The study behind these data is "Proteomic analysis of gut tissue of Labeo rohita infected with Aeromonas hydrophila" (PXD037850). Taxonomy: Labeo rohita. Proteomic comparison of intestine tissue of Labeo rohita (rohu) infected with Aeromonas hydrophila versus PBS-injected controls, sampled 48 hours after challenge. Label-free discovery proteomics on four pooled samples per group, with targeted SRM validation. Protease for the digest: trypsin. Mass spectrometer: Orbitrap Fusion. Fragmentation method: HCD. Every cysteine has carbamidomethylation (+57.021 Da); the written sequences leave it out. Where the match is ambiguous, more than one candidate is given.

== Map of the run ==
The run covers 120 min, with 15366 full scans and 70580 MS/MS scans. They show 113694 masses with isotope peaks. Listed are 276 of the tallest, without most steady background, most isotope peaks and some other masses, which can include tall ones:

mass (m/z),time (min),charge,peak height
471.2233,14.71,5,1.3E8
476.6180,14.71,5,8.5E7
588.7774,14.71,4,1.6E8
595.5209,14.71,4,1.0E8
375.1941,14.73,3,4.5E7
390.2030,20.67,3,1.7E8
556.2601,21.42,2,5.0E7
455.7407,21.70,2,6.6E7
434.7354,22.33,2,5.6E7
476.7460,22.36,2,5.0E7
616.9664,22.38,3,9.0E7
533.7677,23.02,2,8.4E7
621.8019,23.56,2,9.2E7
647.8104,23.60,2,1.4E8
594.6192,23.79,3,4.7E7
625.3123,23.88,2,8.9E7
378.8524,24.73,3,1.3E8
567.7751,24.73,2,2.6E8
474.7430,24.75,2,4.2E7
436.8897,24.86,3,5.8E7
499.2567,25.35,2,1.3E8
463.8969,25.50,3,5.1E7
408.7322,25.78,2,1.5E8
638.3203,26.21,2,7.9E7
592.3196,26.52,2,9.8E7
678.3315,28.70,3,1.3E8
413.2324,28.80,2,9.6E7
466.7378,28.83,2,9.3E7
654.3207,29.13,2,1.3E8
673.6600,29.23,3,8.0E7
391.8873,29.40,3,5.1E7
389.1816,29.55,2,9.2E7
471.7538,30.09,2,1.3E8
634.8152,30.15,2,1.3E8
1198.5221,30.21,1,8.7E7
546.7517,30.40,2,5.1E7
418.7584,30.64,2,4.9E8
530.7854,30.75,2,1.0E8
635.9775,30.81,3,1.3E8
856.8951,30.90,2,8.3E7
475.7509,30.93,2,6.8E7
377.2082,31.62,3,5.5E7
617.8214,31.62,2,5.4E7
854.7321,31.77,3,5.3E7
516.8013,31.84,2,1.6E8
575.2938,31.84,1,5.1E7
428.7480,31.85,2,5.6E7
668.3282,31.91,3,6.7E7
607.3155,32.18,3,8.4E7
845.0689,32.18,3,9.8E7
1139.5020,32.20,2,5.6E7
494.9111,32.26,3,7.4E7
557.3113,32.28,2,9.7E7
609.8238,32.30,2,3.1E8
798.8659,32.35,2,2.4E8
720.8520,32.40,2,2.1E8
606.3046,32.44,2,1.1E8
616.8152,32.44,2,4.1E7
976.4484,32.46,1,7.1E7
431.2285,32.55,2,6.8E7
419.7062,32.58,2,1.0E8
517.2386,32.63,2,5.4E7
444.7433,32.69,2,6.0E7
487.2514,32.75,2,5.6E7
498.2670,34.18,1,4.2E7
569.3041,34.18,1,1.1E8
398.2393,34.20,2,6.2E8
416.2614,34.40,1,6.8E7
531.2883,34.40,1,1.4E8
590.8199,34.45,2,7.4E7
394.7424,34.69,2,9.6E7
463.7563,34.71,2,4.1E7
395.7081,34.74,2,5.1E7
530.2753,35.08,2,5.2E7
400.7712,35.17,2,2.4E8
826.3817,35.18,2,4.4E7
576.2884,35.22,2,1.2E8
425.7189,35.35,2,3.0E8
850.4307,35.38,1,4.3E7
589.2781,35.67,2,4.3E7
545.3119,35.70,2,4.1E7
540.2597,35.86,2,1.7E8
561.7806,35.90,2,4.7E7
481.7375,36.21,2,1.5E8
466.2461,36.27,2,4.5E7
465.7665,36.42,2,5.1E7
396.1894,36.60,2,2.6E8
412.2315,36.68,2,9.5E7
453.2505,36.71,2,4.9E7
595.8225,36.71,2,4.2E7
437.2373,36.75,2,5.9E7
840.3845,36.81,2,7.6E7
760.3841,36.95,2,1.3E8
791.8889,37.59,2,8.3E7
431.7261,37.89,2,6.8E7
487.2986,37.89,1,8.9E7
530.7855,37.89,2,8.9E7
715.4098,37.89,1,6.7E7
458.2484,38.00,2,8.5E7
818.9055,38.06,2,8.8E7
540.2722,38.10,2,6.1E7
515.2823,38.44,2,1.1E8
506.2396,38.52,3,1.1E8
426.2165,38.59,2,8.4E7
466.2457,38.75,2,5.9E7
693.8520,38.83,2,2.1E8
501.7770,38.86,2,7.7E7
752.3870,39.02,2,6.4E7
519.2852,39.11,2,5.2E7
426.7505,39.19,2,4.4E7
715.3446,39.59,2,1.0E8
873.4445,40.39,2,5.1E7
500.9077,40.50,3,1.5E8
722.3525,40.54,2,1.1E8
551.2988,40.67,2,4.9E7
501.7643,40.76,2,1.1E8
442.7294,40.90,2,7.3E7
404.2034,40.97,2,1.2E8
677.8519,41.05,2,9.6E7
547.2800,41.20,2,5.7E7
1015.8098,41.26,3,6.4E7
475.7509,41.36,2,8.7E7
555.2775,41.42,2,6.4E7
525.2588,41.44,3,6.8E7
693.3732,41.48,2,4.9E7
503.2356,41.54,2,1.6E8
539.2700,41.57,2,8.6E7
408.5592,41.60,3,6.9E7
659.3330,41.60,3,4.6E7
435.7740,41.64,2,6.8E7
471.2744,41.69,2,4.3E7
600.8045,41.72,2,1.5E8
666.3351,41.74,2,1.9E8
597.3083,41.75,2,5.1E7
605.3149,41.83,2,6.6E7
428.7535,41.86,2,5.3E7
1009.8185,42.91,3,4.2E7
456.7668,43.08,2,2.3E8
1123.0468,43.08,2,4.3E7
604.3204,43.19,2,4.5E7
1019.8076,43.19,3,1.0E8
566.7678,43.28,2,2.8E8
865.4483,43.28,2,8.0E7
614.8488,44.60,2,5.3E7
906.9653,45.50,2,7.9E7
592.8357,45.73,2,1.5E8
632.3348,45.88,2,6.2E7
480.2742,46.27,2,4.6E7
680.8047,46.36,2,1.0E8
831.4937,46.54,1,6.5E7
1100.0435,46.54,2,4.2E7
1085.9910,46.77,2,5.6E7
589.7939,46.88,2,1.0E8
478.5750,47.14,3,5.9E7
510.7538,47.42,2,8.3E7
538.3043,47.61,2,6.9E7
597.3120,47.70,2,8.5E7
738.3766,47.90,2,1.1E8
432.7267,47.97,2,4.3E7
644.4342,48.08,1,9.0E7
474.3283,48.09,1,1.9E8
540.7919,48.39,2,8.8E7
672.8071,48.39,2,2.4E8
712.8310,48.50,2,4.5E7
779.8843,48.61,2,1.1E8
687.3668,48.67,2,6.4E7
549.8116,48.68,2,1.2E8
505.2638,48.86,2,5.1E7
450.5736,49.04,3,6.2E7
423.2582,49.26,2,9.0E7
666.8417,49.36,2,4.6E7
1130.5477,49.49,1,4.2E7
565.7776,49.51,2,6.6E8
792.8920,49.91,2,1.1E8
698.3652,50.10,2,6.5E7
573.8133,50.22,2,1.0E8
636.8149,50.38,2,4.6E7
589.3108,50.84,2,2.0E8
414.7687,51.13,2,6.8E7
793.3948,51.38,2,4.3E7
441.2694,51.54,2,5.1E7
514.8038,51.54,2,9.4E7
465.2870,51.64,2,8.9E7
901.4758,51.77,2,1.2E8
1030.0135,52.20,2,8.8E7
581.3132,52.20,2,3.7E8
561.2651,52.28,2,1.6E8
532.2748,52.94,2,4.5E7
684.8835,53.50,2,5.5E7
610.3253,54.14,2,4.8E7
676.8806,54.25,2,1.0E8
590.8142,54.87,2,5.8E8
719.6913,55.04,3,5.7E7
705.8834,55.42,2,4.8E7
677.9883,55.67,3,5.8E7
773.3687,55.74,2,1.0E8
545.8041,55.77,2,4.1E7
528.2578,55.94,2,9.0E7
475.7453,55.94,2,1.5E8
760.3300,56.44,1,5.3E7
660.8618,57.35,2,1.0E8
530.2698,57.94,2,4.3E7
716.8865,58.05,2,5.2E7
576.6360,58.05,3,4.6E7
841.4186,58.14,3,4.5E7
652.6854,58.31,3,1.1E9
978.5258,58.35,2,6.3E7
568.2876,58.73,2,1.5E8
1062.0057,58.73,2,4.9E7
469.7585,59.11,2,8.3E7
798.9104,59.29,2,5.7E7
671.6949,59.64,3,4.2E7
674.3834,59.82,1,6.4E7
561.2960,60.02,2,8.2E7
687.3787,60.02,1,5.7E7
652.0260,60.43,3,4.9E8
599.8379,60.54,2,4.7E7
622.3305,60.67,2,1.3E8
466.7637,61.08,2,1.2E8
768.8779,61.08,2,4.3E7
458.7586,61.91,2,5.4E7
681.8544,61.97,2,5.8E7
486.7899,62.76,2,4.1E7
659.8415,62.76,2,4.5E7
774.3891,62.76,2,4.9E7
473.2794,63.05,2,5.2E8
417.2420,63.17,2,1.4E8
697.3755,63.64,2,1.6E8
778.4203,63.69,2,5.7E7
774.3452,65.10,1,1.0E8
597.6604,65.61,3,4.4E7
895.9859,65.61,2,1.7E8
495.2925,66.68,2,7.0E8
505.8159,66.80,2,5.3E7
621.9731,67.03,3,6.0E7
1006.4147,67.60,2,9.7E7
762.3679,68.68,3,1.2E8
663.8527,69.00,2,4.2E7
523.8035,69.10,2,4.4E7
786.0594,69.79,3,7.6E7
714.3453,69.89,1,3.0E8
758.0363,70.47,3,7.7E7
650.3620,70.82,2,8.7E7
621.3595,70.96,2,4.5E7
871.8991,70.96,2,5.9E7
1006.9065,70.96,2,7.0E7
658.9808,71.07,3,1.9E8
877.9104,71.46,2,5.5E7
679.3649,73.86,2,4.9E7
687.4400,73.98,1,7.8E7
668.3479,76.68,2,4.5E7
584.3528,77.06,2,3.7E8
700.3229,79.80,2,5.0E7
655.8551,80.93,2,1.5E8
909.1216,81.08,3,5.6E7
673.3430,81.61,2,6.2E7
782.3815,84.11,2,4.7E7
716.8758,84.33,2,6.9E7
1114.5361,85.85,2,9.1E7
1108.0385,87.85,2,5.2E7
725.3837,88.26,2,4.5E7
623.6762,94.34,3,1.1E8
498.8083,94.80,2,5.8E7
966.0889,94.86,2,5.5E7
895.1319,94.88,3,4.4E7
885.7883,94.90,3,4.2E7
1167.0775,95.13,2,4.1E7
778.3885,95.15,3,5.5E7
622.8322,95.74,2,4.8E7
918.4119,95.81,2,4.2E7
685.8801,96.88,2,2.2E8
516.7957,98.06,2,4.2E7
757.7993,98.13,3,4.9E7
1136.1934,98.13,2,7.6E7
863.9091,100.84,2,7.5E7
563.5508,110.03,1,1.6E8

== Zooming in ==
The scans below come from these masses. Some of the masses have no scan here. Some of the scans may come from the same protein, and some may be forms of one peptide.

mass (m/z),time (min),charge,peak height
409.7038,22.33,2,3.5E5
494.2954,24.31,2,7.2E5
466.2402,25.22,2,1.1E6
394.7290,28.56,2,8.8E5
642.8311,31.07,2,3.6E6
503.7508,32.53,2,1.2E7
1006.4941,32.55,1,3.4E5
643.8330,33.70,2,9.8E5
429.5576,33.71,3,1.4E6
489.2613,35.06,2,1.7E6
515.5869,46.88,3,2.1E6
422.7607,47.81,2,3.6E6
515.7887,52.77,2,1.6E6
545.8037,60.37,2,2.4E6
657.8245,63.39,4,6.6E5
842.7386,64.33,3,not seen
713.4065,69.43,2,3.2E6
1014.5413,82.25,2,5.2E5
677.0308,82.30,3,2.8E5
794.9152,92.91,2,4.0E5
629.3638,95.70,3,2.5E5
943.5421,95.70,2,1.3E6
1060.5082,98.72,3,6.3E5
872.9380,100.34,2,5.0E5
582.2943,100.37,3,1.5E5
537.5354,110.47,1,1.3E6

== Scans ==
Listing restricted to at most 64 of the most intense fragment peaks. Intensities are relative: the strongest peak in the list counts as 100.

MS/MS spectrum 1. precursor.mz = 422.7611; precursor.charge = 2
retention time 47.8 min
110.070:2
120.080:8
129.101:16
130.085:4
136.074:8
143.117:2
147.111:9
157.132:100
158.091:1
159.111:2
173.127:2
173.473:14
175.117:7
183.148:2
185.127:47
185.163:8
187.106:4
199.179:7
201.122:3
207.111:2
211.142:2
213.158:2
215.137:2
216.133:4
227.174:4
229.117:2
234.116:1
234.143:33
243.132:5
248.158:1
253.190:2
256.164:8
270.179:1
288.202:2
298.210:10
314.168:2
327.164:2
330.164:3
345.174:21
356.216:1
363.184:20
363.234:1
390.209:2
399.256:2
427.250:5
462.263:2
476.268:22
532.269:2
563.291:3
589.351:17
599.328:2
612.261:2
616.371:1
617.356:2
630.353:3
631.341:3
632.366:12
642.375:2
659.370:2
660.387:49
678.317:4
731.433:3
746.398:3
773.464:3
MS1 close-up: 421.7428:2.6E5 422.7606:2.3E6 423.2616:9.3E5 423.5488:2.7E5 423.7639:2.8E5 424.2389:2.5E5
Top hit: ALALIESK - very high, 99%
From: a variant or close relative of Vinculin (ROHU_031525, A0A498LMD3)
Fragment annotation: 157.132 a2, 660.387 y6, 185.127 b2, 234.143 y2, 476.268 y4, 345.174 y3-H2O, 363.184 y3, 589.351 y5, 129.101 y1-H2O, 298.210 internal LAL, 147.111 y1, 256.164 b3, 199.179 internal LI-CO, 243.132 internal IE, 427.250 internal ALIE, 216.133 y2-H2O, 227.174 internal LI, 130.085 y1-NH3, 330.164 internal IES, 773.464 y7, 215.137 internal IE-CO, 642.375 y6-H2O, 356.216 internal LIE

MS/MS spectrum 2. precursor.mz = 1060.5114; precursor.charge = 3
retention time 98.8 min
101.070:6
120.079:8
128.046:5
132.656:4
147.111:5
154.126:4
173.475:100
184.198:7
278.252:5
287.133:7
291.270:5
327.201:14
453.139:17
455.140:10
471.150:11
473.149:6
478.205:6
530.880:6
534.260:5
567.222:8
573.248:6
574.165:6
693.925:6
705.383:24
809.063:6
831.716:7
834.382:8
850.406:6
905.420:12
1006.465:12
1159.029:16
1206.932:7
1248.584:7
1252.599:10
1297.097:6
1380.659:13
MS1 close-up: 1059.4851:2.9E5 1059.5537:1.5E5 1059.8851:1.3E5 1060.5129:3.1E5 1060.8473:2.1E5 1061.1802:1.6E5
Top hit: VVQLDVCNEEQVSQAVQFVTANLEDSEK isolated at M+1 - moderate, 80%; alternatively VVQLDVCN[+0.9840]EEQVSQAVQFVTANLEDSEK - very low, 5%
Deamidation and a 13C precursor both add about 1 Da.
From: D-beta-hydroxybutyrate mitochondrial-like protein (ROHU_029797, A0A498LTZ8)
Fragment annotation for the leading candidate: 327.201 b3, 1380.659 y12, 1006.465 y9, 905.420 y8, 1252.599 y11, 120.079 imm F, 834.382 y7, 287.133 internal SQA, 101.070 imm Q, 147.111 y1

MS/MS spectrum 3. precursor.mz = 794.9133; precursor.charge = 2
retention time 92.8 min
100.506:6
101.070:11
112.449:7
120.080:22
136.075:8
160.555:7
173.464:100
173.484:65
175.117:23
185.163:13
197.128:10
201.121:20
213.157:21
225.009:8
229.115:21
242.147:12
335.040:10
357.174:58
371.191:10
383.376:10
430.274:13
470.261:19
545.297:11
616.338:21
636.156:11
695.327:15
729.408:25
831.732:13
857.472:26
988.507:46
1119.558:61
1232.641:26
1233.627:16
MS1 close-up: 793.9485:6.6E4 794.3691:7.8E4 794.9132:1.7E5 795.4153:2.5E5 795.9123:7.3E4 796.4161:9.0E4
Top hit: VEQLMMQLADLAAR - very high, 99%
From: a variant or close relative of Vinculin (ROHU_031525, A0A498LMD3)
Fragment annotation: 1119.558 y10, 357.174 b3, 988.507 y9, 1232.641 y11, 857.472 y8, 729.408 y7, 175.117 y1, 616.338 y6, 229.115 b2, 201.121 a2, 470.261 b4, 430.274 y4, 242.147 internal QL, 101.070 imm Q, 545.297 y5, 371.191 internal EQL

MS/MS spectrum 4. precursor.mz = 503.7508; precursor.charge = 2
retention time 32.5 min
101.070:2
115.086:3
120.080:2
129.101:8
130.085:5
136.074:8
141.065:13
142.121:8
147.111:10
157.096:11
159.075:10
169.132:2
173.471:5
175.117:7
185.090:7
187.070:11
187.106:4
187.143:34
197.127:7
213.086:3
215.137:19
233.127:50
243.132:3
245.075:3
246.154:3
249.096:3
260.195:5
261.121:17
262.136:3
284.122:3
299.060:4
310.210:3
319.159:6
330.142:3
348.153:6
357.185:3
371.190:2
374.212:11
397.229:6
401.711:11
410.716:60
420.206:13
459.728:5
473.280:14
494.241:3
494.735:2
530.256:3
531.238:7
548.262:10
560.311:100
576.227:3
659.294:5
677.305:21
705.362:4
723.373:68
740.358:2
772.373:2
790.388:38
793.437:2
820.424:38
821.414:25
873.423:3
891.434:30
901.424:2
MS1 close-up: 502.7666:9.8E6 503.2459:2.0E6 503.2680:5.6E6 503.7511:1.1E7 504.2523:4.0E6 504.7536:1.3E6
Top hit: ADPYSVQAR - very high, 99%
From: Vinculin (ROHU_031525, A0A498LMD3)
Fragment annotation: 560.311 y5, 723.373 y6, 410.716 y7^2+, 233.127 internal PY-CO, 820.424 y7, 261.121 internal PY, 473.280 y4, 401.711 y7-H2O^2+, 187.070 b2, 374.212 y3, 159.075 a2, 136.074 imm Y, 185.090 internal DP-CO, 175.117 y1, 348.153 internal PYS, 705.362 y6-H2O, 187.106 internal SV, 246.154 y2, 213.086 internal DP, 357.185 y3-NH3, 284.122 b3, 330.142 internal PYS-H2O, 101.070 imm Q
Likely also present: ITLEQTGDK/2 at m/z 502.77, with 147.111 y1, 215.137 b2, 262.136 y2, 319.159 y3, 420.206 y4, 548.262 y5, 677.305 y6, 790.388 y7, 891.434 y8

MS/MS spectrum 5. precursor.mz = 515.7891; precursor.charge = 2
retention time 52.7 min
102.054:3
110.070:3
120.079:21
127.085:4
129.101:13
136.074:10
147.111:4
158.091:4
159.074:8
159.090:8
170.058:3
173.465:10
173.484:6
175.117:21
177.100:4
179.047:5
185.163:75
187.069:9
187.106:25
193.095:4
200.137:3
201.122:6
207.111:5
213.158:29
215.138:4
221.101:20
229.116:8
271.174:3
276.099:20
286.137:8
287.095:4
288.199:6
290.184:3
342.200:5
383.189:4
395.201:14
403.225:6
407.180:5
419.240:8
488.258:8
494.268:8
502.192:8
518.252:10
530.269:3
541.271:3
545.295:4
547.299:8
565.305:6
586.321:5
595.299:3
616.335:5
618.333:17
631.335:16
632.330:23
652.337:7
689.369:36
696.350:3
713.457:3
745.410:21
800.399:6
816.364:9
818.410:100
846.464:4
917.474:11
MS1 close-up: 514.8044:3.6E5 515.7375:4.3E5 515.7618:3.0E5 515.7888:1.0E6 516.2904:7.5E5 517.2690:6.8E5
Top hit: LVEAAQMLR - very high, 99%
From: a variant or close relative of Vinculin (ROHU_031525, A0A498LMD3)
Fragment annotation: 818.410 y7, 185.163 a2, 689.369 y6, 213.158 b2, 175.117 y1, 618.333 y5, 917.474 y8, 547.299 y4, 229.116 internal VE, 419.240 y3, 201.122 internal VE-CO, 800.399 y7-H2O, 288.199 y2, 342.200 b3, 158.091 y1-NH3, 271.174 y2-NH3, 102.054 imm E, 595.299 b6-NH3, 530.269 y4-NH3

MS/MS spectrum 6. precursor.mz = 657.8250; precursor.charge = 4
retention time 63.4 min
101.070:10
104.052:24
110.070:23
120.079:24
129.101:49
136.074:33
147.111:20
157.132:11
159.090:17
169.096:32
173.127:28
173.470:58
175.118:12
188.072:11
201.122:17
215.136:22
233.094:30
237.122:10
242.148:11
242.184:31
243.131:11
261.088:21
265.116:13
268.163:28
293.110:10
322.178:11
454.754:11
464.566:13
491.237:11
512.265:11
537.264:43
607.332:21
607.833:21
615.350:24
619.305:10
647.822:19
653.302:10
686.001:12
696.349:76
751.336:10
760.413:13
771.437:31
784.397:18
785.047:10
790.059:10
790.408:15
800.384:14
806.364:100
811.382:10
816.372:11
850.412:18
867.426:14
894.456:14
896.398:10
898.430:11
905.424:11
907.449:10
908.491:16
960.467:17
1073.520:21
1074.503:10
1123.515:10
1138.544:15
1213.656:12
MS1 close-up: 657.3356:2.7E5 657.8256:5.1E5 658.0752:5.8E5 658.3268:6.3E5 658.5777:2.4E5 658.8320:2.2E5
Top hit: MEQALHWINNPGVDDHGVGQAAIR - very high, 99%
From: a variant or close relative of Vinculin (ROHU_031525, A0A498LMD3)
Fragment annotation: 696.349 y14^2+, 771.437 y8, 233.094 a2, 615.350 y6, 104.052 imm M, 110.070 imm H, 261.088 b2, 647.822 y13^2+, 159.090 imm W, 908.491 y9, 1138.544 y11, 464.566 y14^3+, 175.118 y1, 686.001 y19^3+, 454.754 y9^2+, 512.265 y10^2+, 1123.515 b9, 101.070 imm Q, 619.305 y12^2+, 896.398 b7, 790.059 y22^3+

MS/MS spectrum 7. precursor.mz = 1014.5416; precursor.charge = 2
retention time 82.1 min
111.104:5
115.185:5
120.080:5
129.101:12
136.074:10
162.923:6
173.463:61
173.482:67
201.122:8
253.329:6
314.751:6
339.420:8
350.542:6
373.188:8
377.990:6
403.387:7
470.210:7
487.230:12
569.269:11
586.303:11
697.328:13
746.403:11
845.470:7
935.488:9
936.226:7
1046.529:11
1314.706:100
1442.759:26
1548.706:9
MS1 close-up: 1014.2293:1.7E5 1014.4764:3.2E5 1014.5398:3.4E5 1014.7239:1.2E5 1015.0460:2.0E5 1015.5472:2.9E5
Top hit: VAMANVQPQMLVAGATSIAR - high, 90%
From: a variant or close relative of Vinculin (ROHU_031525, A0A498LMD3)
Fragment annotation: 1314.706 y13, 1442.759 y14, 697.328 b7-NH3, 487.230 b5, 569.269 b6-NH3, 746.403 y8, 586.303 b6, 373.188 b4, 201.122 internal SI, 470.210 b5-NH3, 845.470 y9

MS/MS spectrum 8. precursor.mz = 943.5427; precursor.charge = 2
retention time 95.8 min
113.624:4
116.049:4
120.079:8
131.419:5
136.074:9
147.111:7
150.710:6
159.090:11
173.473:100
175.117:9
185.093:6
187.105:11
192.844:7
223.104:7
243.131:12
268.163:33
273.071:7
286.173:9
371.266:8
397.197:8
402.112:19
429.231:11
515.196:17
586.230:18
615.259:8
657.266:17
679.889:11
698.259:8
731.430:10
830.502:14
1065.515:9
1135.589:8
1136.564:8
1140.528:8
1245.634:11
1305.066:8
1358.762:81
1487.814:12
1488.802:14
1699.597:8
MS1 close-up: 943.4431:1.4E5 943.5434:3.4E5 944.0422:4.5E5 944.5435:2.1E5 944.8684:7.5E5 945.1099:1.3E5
Top hit: VSVIEPGNFIVATGILTR - high, 90%
From: D-beta-hydroxybutyrate mitochondrial-like protein (ROHU_029797, A0A498LTZ8)
Fragment annotation: 1358.762 y13, 268.163 b3-H2O, 830.502 y8, 1487.814 y14, 187.105 b2, 429.231 internal SVIE, 679.889 y13^2+, 731.430 y7, 286.173 b3, 175.117 y1, 120.079 imm F

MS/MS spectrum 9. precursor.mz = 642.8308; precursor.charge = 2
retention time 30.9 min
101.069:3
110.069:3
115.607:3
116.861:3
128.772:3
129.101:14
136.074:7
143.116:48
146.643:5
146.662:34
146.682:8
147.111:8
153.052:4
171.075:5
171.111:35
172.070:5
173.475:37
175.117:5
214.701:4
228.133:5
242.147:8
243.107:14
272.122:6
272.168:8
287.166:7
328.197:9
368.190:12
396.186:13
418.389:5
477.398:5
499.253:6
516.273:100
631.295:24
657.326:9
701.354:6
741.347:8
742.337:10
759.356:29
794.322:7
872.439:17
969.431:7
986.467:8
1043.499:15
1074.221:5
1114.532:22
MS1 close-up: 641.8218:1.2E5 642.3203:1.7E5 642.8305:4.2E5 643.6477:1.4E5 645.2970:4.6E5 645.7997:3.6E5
Top hit: AVAGNIQDPGSQK - very high, 99%
From: a variant or close relative of Vinculin (ROHU_031525, A0A498LMD3)
Fragment annotation: 516.273 y5, 143.116 a2, 171.111 b2, 759.356 y7, 631.295 y6, 1114.532 y11, 872.439 y8, 1043.499 y10, 243.107 internal AGN, 129.101 y1-H2O, 396.186 b5-NH3, 741.347 y7-H2O, 147.111 y1, 242.147 b3, 228.133 internal NI, 172.070 internal GN, 101.069 imm Q

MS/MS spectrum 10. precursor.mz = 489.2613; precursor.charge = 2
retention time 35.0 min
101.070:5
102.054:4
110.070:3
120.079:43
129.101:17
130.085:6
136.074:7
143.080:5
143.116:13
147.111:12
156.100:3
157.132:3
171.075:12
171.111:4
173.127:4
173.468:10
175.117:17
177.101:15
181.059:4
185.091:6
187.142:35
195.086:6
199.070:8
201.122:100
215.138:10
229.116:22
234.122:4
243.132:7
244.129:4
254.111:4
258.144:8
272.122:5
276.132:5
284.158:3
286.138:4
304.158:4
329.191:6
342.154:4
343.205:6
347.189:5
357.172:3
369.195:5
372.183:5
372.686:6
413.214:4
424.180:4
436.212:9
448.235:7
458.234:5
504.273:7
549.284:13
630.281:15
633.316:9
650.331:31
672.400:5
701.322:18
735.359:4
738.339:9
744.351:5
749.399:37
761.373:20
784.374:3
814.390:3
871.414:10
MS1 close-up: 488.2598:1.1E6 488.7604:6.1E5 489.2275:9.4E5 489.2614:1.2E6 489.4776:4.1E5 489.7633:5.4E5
Top hit: DIVTTTAEK - very high, 99%
From: D-beta-hydroxybutyrate mitochondrial-like protein (ROHU_029797, A0A498LTZ8)
Fragment annotation: 201.122 a2, 749.399 y7, 650.331 y6, 229.116 b2, 129.101 y1-H2O, 549.284 y5, 147.111 y1, 258.144 y2-H2O, 448.235 y4, 130.085 y1-NH3, 347.189 y3, 102.054 imm E

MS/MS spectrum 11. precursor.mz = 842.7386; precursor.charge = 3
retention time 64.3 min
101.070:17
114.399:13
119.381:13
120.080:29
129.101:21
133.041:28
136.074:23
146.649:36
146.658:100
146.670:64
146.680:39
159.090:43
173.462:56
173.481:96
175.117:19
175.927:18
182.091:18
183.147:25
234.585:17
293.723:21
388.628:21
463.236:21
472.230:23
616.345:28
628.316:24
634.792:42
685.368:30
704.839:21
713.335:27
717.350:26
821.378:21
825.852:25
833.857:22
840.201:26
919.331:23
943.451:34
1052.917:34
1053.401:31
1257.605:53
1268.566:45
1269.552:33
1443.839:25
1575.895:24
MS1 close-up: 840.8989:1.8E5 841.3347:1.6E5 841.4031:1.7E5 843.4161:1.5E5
Top hit: RIDTAQSWLADPNGGPEGEENIR isolated at M+1 - low, 60%
From: a variant or close relative of Vinculin (ROHU_031525, A0A498LMD3), if the peptide is right
Fragment annotation: 1257.605 b11, 1268.566 y12, 159.090 imm W, 634.792 y12^2+, 943.451 y8, 685.368 b6, 717.350 y6, 472.230 y8^2+, 175.117 y1, 101.070 imm Q

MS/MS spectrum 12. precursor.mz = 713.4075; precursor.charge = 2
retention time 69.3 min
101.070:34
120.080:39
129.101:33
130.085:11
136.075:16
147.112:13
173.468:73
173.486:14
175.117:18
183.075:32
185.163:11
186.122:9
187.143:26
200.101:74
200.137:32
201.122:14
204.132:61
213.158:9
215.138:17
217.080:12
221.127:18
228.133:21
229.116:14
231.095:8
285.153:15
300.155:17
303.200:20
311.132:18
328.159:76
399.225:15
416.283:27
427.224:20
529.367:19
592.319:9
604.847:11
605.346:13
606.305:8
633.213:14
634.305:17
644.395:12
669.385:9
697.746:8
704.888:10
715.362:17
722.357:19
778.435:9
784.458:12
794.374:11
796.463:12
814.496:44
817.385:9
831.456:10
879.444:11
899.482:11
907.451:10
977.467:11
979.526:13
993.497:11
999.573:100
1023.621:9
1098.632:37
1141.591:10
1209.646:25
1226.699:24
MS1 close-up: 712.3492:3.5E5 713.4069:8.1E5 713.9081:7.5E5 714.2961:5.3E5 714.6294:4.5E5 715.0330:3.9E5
Top hit: AQQVGQGLDILVGK - very high, 99%
From: a variant or close relative of Vinculin (ROHU_031525, A0A498LMD3)
Fragment annotation: 999.573 y10, 328.159 b3, 200.101 b2, 204.132 y2, 814.496 y8, 101.070 imm Q, 129.101 y1-H2O, 183.075 b2-NH3, 200.137 internal QV-CO, 416.283 y4, 1226.699 y12, 228.133 internal QV, 427.224 b4, 303.200 y3, 529.367 y5, 311.132 b3-NH3, 285.153 internal QVG, 229.116 internal LD, 201.122 internal LD-CO, 147.112 y1, 605.346 y12-NH3^2+, 644.395 y6, 185.163 internal LV-CO, 993.497 b10-NH3, 604.847 y12-H2O^2+, 130.085 y1-NH3, 704.888 precursor-NH3^2+, 213.158 internal LV, 186.122 y2-H2O

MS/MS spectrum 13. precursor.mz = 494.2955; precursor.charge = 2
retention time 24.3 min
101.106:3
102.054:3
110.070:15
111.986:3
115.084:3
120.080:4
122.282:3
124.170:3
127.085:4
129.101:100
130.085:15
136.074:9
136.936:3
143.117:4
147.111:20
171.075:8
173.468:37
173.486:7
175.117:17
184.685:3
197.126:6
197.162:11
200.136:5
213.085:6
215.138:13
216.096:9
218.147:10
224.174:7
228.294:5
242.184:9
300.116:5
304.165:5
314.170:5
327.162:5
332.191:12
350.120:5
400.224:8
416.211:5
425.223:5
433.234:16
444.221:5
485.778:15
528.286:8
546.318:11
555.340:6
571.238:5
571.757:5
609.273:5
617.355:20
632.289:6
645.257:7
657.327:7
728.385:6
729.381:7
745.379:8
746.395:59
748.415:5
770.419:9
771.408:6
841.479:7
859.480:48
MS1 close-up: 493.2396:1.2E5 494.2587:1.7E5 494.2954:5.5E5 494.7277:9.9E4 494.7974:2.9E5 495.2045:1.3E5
Top hit: KLEALTNAK - very high, 99%
From: a variant or close relative of Vinculin (ROHU_031525, A0A498LMD3)
Fragment annotation: 129.101 y1-H2O, 746.395 y7, 859.480 y8, 617.355 y6, 147.111 y1, 433.234 y4, 485.778 precursor-NH3^2+, 130.085 y1-NH3, 215.138 internal LT, 332.191 y3, 546.318 y5, 218.147 y2, 216.096 internal TN, 242.184 b2, 224.174 b2-H2O, 197.126 internal LT-H2O, 728.385 y7-H2O, 555.340 b5, 314.170 internal LEA, 416.211 y4-NH3, 200.136 y2-H2O, 102.054 imm E, 101.106 a1

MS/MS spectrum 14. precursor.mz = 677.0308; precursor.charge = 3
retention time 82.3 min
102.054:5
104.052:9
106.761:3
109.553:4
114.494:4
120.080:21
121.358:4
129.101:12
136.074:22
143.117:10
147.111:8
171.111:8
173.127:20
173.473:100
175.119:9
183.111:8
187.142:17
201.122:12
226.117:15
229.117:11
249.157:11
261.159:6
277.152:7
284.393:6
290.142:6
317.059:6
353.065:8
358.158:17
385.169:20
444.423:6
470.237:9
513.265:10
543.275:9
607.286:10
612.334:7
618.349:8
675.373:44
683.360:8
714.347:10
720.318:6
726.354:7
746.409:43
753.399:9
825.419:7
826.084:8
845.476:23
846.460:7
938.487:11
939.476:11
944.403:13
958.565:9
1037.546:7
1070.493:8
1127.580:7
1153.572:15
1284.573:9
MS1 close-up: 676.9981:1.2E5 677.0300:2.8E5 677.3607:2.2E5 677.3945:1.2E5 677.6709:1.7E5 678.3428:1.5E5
Top hit: VAMANVQPQMLVAGATSIAR isolated at M+1 - high, 90%
From: a variant or close relative of Vinculin (ROHU_031525, A0A498LMD3)
Fragment annotation: 675.373 y7, 746.409 y8, 845.476 y9, 939.476 b9, 714.347 b7, 143.117 a2, 470.237 internal PQML, 958.565 y10, 104.052 imm M, 175.119 y1, 618.349 y6, 171.111 b2, 1070.493 b10

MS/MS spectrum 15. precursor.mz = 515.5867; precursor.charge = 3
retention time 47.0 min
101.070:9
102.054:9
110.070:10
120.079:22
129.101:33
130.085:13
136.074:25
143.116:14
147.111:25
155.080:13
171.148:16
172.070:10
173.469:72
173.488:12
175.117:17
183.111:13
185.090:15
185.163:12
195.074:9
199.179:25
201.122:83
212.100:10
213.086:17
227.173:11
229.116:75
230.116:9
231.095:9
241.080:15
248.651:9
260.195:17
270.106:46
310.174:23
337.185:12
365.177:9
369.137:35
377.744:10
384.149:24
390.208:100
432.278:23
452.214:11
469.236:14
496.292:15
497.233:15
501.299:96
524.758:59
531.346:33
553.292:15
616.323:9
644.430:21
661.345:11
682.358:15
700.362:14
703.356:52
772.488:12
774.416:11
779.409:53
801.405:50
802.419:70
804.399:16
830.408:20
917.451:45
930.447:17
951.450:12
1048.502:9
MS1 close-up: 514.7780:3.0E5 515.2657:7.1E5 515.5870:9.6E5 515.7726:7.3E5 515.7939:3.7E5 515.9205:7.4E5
Top hit: DPNGLPGDPGEHALR - very high, 99%
From: a variant or close relative of Vinculin (ROHU_031525, A0A498LMD3)
Fragment annotation: 390.208 y7^2+, 524.758 y10^2+, 779.409 y7, 270.106 internal PGD, 384.149 b4, 213.086 b2, 175.117 y1, 682.358 y6, 185.090 a2, 497.233 b5, 496.292 y4, 469.236 a5, 951.450 y9, 110.070 imm H, 1048.502 y10, 102.054 imm E, 195.074 b2-H2O, 248.651 y4^2+
Likely also present: VETFSGVYK/2 at m/z 515.27, with 147.111 y1, 229.116 b2, 310.174 y2, 553.292 y5, 700.362 y6, 801.405 y7, 930.447 y8

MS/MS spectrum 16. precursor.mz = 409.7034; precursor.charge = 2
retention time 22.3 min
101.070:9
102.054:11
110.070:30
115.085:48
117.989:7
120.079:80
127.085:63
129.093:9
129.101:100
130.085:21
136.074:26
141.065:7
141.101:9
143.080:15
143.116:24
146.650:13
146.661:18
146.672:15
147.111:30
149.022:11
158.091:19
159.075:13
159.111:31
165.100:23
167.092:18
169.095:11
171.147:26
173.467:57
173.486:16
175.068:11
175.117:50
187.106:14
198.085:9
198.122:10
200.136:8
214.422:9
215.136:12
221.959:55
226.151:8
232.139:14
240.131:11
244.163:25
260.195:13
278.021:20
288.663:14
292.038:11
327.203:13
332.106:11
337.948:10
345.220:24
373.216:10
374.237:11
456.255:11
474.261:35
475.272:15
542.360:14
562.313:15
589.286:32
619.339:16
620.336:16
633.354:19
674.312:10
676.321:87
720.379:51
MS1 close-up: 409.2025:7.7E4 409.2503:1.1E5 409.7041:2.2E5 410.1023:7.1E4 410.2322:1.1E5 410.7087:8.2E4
Top hit: AASDELGR - very high, 99%
From: a variant or close relative of Vinculin (ROHU_031525, A0A498LMD3)
Fragment annotation: 676.321 y6, 175.117 y1, 115.085 a2, 474.261 y4, 589.286 y5, 345.220 y3, 158.091 y1-NH3, 143.080 b2, 232.139 y2, 332.106 internal SDE, 456.255 y4-H2O, 102.054 imm E

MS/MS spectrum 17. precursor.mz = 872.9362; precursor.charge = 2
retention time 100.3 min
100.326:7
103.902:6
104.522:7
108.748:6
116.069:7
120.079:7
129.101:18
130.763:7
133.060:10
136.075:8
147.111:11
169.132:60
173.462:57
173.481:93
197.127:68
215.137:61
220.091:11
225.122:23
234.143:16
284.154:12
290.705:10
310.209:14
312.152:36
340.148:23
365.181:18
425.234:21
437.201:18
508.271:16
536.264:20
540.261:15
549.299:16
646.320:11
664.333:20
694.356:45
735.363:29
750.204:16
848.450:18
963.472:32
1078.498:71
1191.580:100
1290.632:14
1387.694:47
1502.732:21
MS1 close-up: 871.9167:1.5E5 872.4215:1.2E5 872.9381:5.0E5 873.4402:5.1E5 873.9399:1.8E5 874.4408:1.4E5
Top hit: EIDPVLDDIADAIMSK - very high, 99%
From: D-beta-hydroxybutyrate mitochondrial-like protein (ROHU_029797, A0A498LTZ8)
Fragment annotation: 1191.580 y11, 1078.498 y10, 197.127 internal PV, 215.137 a2, 169.132 internal PV-CO, 1387.694 y13, 694.356 y13^2+, 312.152 internal DPV, 963.472 y9, 735.363 y7, 225.122 b2-H2O, 340.148 b3-H2O, 425.234 internal IDPV, 1502.732 y14, 536.264 b5-H2O, 664.333 y6, 365.181 y3, 129.101 y1-H2O, 848.450 y8, 437.201 b4-H2O, 234.143 y2, 549.299 y5, 540.261 internal PVLDD, 310.209 internal PVL, 1290.632 y12, 646.320 y6-H2O, 147.111 y1

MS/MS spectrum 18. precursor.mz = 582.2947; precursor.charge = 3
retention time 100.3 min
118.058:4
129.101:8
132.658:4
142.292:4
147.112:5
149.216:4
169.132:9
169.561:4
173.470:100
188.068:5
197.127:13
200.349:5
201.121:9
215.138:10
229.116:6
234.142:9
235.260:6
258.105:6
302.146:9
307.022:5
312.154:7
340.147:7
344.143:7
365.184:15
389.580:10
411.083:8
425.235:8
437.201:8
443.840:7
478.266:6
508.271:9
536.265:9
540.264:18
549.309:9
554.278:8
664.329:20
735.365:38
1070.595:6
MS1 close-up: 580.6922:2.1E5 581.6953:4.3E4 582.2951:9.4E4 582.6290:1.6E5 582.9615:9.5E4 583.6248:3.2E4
The same neutral mass as scan 17, in a different charge state and at about the same time. Recurring here: scan 17's y1, y2, y3, y6 and y7.
Top hit: EIDPVLDDIADAIMSK - very high, 99%
From: D-beta-hydroxybutyrate mitochondrial-like protein (ROHU_029797, A0A498LTZ8)
Fragment annotation: 735.365 y7, 664.329 y6, 540.264 internal PVLDD, 365.184 y3, 215.138 a2, 234.142 y2, 536.265 b5-H2O, 554.278 b5, 425.235 internal IDPV, 129.101 y1-H2O, 437.201 b4-H2O, 340.147 b3-H2O, 312.154 internal DPV, 344.143 internal LDD, 258.105 internal ADA, 478.266 y4, 147.112 y1

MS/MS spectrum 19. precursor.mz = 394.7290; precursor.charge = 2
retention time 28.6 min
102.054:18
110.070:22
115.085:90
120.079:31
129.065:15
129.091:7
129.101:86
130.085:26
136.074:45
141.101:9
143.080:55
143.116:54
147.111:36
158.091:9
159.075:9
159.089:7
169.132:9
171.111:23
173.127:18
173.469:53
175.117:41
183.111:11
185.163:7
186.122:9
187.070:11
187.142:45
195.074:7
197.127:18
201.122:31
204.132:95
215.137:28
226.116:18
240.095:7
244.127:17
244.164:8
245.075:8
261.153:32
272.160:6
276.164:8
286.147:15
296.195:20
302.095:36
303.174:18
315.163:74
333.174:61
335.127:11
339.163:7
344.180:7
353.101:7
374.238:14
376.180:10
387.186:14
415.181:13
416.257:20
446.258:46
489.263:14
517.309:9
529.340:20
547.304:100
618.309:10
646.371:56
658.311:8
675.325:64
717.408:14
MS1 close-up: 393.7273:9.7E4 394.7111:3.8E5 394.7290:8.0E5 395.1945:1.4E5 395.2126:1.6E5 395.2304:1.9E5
Top hit: AAVTLEGK - very high, 99%
From: a variant or close relative of Vinculin (ROHU_031525, A0A498LMD3)
Fragment annotation: 547.304 y5, 204.132 y2, 115.085 a2, 129.101 y1-H2O, 315.163 y3-H2O, 333.174 y3, 646.371 y6, 143.080 b2, 446.258 y4, 147.111 y1, 130.085 y1-NH3, 102.054 imm E, 717.408 y7, 186.122 y2-H2O, 344.180 internal TLE, 272.160 internal AVT

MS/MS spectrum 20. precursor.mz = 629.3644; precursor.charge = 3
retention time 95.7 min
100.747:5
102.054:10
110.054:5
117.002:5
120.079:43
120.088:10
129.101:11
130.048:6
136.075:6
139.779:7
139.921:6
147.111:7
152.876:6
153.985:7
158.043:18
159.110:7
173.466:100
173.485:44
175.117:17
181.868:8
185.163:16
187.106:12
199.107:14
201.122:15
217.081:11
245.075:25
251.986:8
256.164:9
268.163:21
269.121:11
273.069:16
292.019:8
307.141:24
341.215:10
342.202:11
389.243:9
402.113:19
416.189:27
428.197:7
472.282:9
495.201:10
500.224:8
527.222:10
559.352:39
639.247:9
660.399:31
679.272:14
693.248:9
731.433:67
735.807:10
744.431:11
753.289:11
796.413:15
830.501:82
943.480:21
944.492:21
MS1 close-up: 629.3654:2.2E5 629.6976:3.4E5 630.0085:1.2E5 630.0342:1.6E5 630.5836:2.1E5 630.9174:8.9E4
The same neutral mass as scan 8, in a different charge state and at about the same time. Recurring here: scan 8's b2, y1, y7 and y8.
Top hit: VSVIEPGNFIVATGILTR - high, 90%
From: D-beta-hydroxybutyrate mitochondrial-like protein (ROHU_029797, A0A498LTZ8)
Fragment annotation: 830.501 y8, 731.433 y7, 120.079 imm F, 559.352 y5, 660.399 y6, 416.189 internal PGNF, 268.163 b3-H2O, 944.492 b9 isotope, 943.480 b9, 175.117 y1, 796.413 b8, 187.106 b2, 269.121 internal PGN, 342.202 internal VIE, 102.054 imm E, 389.243 y3, 159.110 a2

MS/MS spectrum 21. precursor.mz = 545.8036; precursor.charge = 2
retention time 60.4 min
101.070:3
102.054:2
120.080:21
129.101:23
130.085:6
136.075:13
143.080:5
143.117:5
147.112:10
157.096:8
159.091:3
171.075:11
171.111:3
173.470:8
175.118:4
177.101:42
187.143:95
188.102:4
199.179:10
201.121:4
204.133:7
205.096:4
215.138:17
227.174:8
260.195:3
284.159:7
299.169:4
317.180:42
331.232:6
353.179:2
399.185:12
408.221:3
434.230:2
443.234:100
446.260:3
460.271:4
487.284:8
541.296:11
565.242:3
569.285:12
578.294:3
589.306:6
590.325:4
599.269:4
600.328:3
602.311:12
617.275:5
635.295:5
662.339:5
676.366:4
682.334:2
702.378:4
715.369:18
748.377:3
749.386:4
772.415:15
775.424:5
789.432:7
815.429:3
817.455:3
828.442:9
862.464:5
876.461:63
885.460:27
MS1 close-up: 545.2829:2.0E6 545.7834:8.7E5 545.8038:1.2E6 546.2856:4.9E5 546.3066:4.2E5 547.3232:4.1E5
Top hit: TISSLEEALK - very high, 99%
From: Prostaglandin reductase 1 (H4Q32_001730, A0ABQ8MLQ4)
Fragment annotation: 187.143 a2, 876.461 y8, 129.101 y1-H2O, 215.138 b2, 147.112 y1, 284.159 b3-H2O, 789.432 y7, 331.232 y3, 130.085 y1-NH3, 460.271 y4, 260.195 y2, 102.054 imm E

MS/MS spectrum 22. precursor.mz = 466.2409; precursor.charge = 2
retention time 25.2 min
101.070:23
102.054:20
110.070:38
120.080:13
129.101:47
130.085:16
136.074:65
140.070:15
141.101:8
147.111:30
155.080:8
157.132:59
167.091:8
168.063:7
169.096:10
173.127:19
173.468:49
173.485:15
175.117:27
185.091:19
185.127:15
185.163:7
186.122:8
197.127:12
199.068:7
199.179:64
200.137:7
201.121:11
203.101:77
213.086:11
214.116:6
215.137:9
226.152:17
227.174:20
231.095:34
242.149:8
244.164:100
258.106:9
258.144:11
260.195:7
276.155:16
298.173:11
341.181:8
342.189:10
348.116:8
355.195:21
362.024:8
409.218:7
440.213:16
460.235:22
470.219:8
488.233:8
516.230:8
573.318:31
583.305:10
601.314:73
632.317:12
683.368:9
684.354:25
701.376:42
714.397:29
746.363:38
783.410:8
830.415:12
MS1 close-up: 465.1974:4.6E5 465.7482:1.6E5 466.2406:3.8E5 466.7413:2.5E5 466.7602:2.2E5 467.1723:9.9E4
Top hit: TEQLSEPK - very high, 98%
From: Prostaglandin reductase 1 (H4Q32_001730, A0ABQ8MLQ4)
Fragment annotation: 244.164 y2, 203.101 a2, 129.101 y1-H2O, 701.376 y6, 231.095 b2, 573.318 y5, 147.111 y1, 684.354 y6-NH3, 101.070 imm Q, 460.235 y4, 355.195 y3-H2O, 102.054 imm E, 226.152 y2-H2O, 130.085 y1-NH3, 830.415 y7, 213.086 b2-H2O, 342.189 y6-H2O^2+, 683.368 y6-H2O

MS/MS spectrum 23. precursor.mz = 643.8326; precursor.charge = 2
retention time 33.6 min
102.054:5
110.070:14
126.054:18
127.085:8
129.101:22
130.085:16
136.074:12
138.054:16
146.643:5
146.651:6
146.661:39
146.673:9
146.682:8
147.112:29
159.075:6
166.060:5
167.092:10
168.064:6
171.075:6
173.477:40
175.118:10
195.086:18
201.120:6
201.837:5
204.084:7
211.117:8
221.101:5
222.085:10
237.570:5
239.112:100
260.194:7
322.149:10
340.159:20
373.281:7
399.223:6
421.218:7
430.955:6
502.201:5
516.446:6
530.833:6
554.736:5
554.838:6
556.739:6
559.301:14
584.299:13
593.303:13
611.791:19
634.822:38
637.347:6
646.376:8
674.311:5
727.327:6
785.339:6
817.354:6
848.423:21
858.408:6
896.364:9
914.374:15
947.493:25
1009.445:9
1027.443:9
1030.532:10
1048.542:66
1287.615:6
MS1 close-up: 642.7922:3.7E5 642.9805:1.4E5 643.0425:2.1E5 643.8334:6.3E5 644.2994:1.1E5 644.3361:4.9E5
Top hit: THTVSDGSELIK - very high, 99%
From: Prostaglandin reductase 1 (H4Q32_001730, A0ABQ8MLQ4)
Fragment annotation: 239.112 b2, 1048.542 y10, 634.822 precursor-H2O^2+, 147.112 y1, 947.493 y9, 129.101 y1-H2O, 848.423 y8, 340.159 b3, 130.085 y1-NH3, 914.374 b9, 110.070 imm H, 593.303 y11^2+, 584.299 y11-H2O^2+, 322.149 b3-H2O, 1030.532 y10-H2O, 896.364 b9-H2O, 1009.445 b10-H2O, 211.117 a2, 646.376 y6, 421.218 b4-H2O, 260.194 y2, 373.281 y3, 201.120 internal TV, 785.339 b8, 221.101 b2-H2O, 102.054 imm E

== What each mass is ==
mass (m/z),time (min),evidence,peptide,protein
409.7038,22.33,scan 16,AASDELGR,a variant or close relative of Vinculin (A0A498LMD3)
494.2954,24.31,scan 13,KLEALTNAK,a variant or close relative of Vinculin (A0A498LMD3)
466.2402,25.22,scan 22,TEQLSEPK,Prostaglandin reductase 1 (A0ABQ8MLQ4)
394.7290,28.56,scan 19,AAVTLEGK,a variant or close relative of Vinculin (A0A498LMD3)
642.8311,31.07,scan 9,AVAGNIQDPGSQK,a variant or close relative of Vinculin (A0A498LMD3)
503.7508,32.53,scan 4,ADPYSVQAR,Vinculin (A0A498LMD3)
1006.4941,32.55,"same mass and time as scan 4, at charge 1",ADPYSVQAR,Vinculin (A0A498LMD3)
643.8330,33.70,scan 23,THTVSDGSELIK,Prostaglandin reductase 1 (A0ABQ8MLQ4)
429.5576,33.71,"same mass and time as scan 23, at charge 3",THTVSDGSELIK,Prostaglandin reductase 1 (A0ABQ8MLQ4)
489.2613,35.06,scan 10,DIVTTTAEK,D-beta-hydroxybutyrate mitochondrial-like protein (A0A498LTZ8)
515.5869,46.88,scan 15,DPNGLPGDPGEHALR,a variant or close relative of Vinculin (A0A498LMD3)
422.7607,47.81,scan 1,ALALIESK,a variant or close relative of Vinculin (A0A498LMD3)
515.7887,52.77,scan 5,LVEAAQMLR,a variant or close relative of Vinculin (A0A498LMD3)
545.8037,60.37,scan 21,TISSLEEALK,Prostaglandin reductase 1 (A0ABQ8MLQ4)
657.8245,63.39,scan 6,MEQALHWINNPGVDDHGVGQAAIR,a variant or close relative of Vinculin (A0A498LMD3)
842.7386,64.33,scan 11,RIDTAQSWLADPNGGPEGEENIR isolated at M+1 (uncertain),"a variant or close relative of Vinculin (A0A498LMD3), if the peptide is right"
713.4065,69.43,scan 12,AQQVGQGLDILVGK,a variant or close relative of Vinculin (A0A498LMD3)
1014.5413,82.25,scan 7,VAMANVQPQMLVAGATSIAR,a variant or close relative of Vinculin (A0A498LMD3)
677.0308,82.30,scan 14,VAMANVQPQMLVAGATSIAR isolated at M+1,a variant or close relative of Vinculin (A0A498LMD3)
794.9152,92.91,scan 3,VEQLMMQLADLAAR,a variant or close relative of Vinculin (A0A498LMD3)
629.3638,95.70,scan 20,VSVIEPGNFIVATGILTR,D-beta-hydroxybutyrate mitochondrial-like protein (A0A498LTZ8)
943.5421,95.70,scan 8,VSVIEPGNFIVATGILTR,D-beta-hydroxybutyrate mitochondrial-like protein (A0A498LTZ8)
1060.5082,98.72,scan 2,VVQLDVCNEEQVSQAVQFVTANLEDSEK isolated at M+1 (uncertain),D-beta-hydroxybutyrate mitochondrial-like protein (A0A498LTZ8)
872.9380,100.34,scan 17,EIDPVLDDIADAIMSK,D-beta-hydroxybutyrate mitochondrial-like protein (A0A498LTZ8)
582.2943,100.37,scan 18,EIDPVLDDIADAIMSK,D-beta-hydroxybutyrate mitochondrial-like protein (A0A498LTZ8)
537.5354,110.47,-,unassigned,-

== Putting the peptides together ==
- Scans 1, 3, 4, 5, 6, 7, 9, 12, 13, 14, 15, 16 and 19: 12 peptides of Vinculin (ROHU_031525, A0A498LMD3) or of its close relatives. Scan 11 may belong here too.
- Scans 2, 8, 10, 17, 18 and 20: 4 peptides of D-beta-hydroxybutyrate mitochondrial-like protein (ROHU_029797, A0A498LTZ8). These scans cover residues 126-153, 250-276 and 311-326 of its 359 residues.
- Scans 21, 22 and 23: 3 peptides of Prostaglandin reductase 1 (H4Q32_001730, A0ABQ8MLQ4). These scans cover residues 26-33, 94-105 and 196-205 of its 655 residues.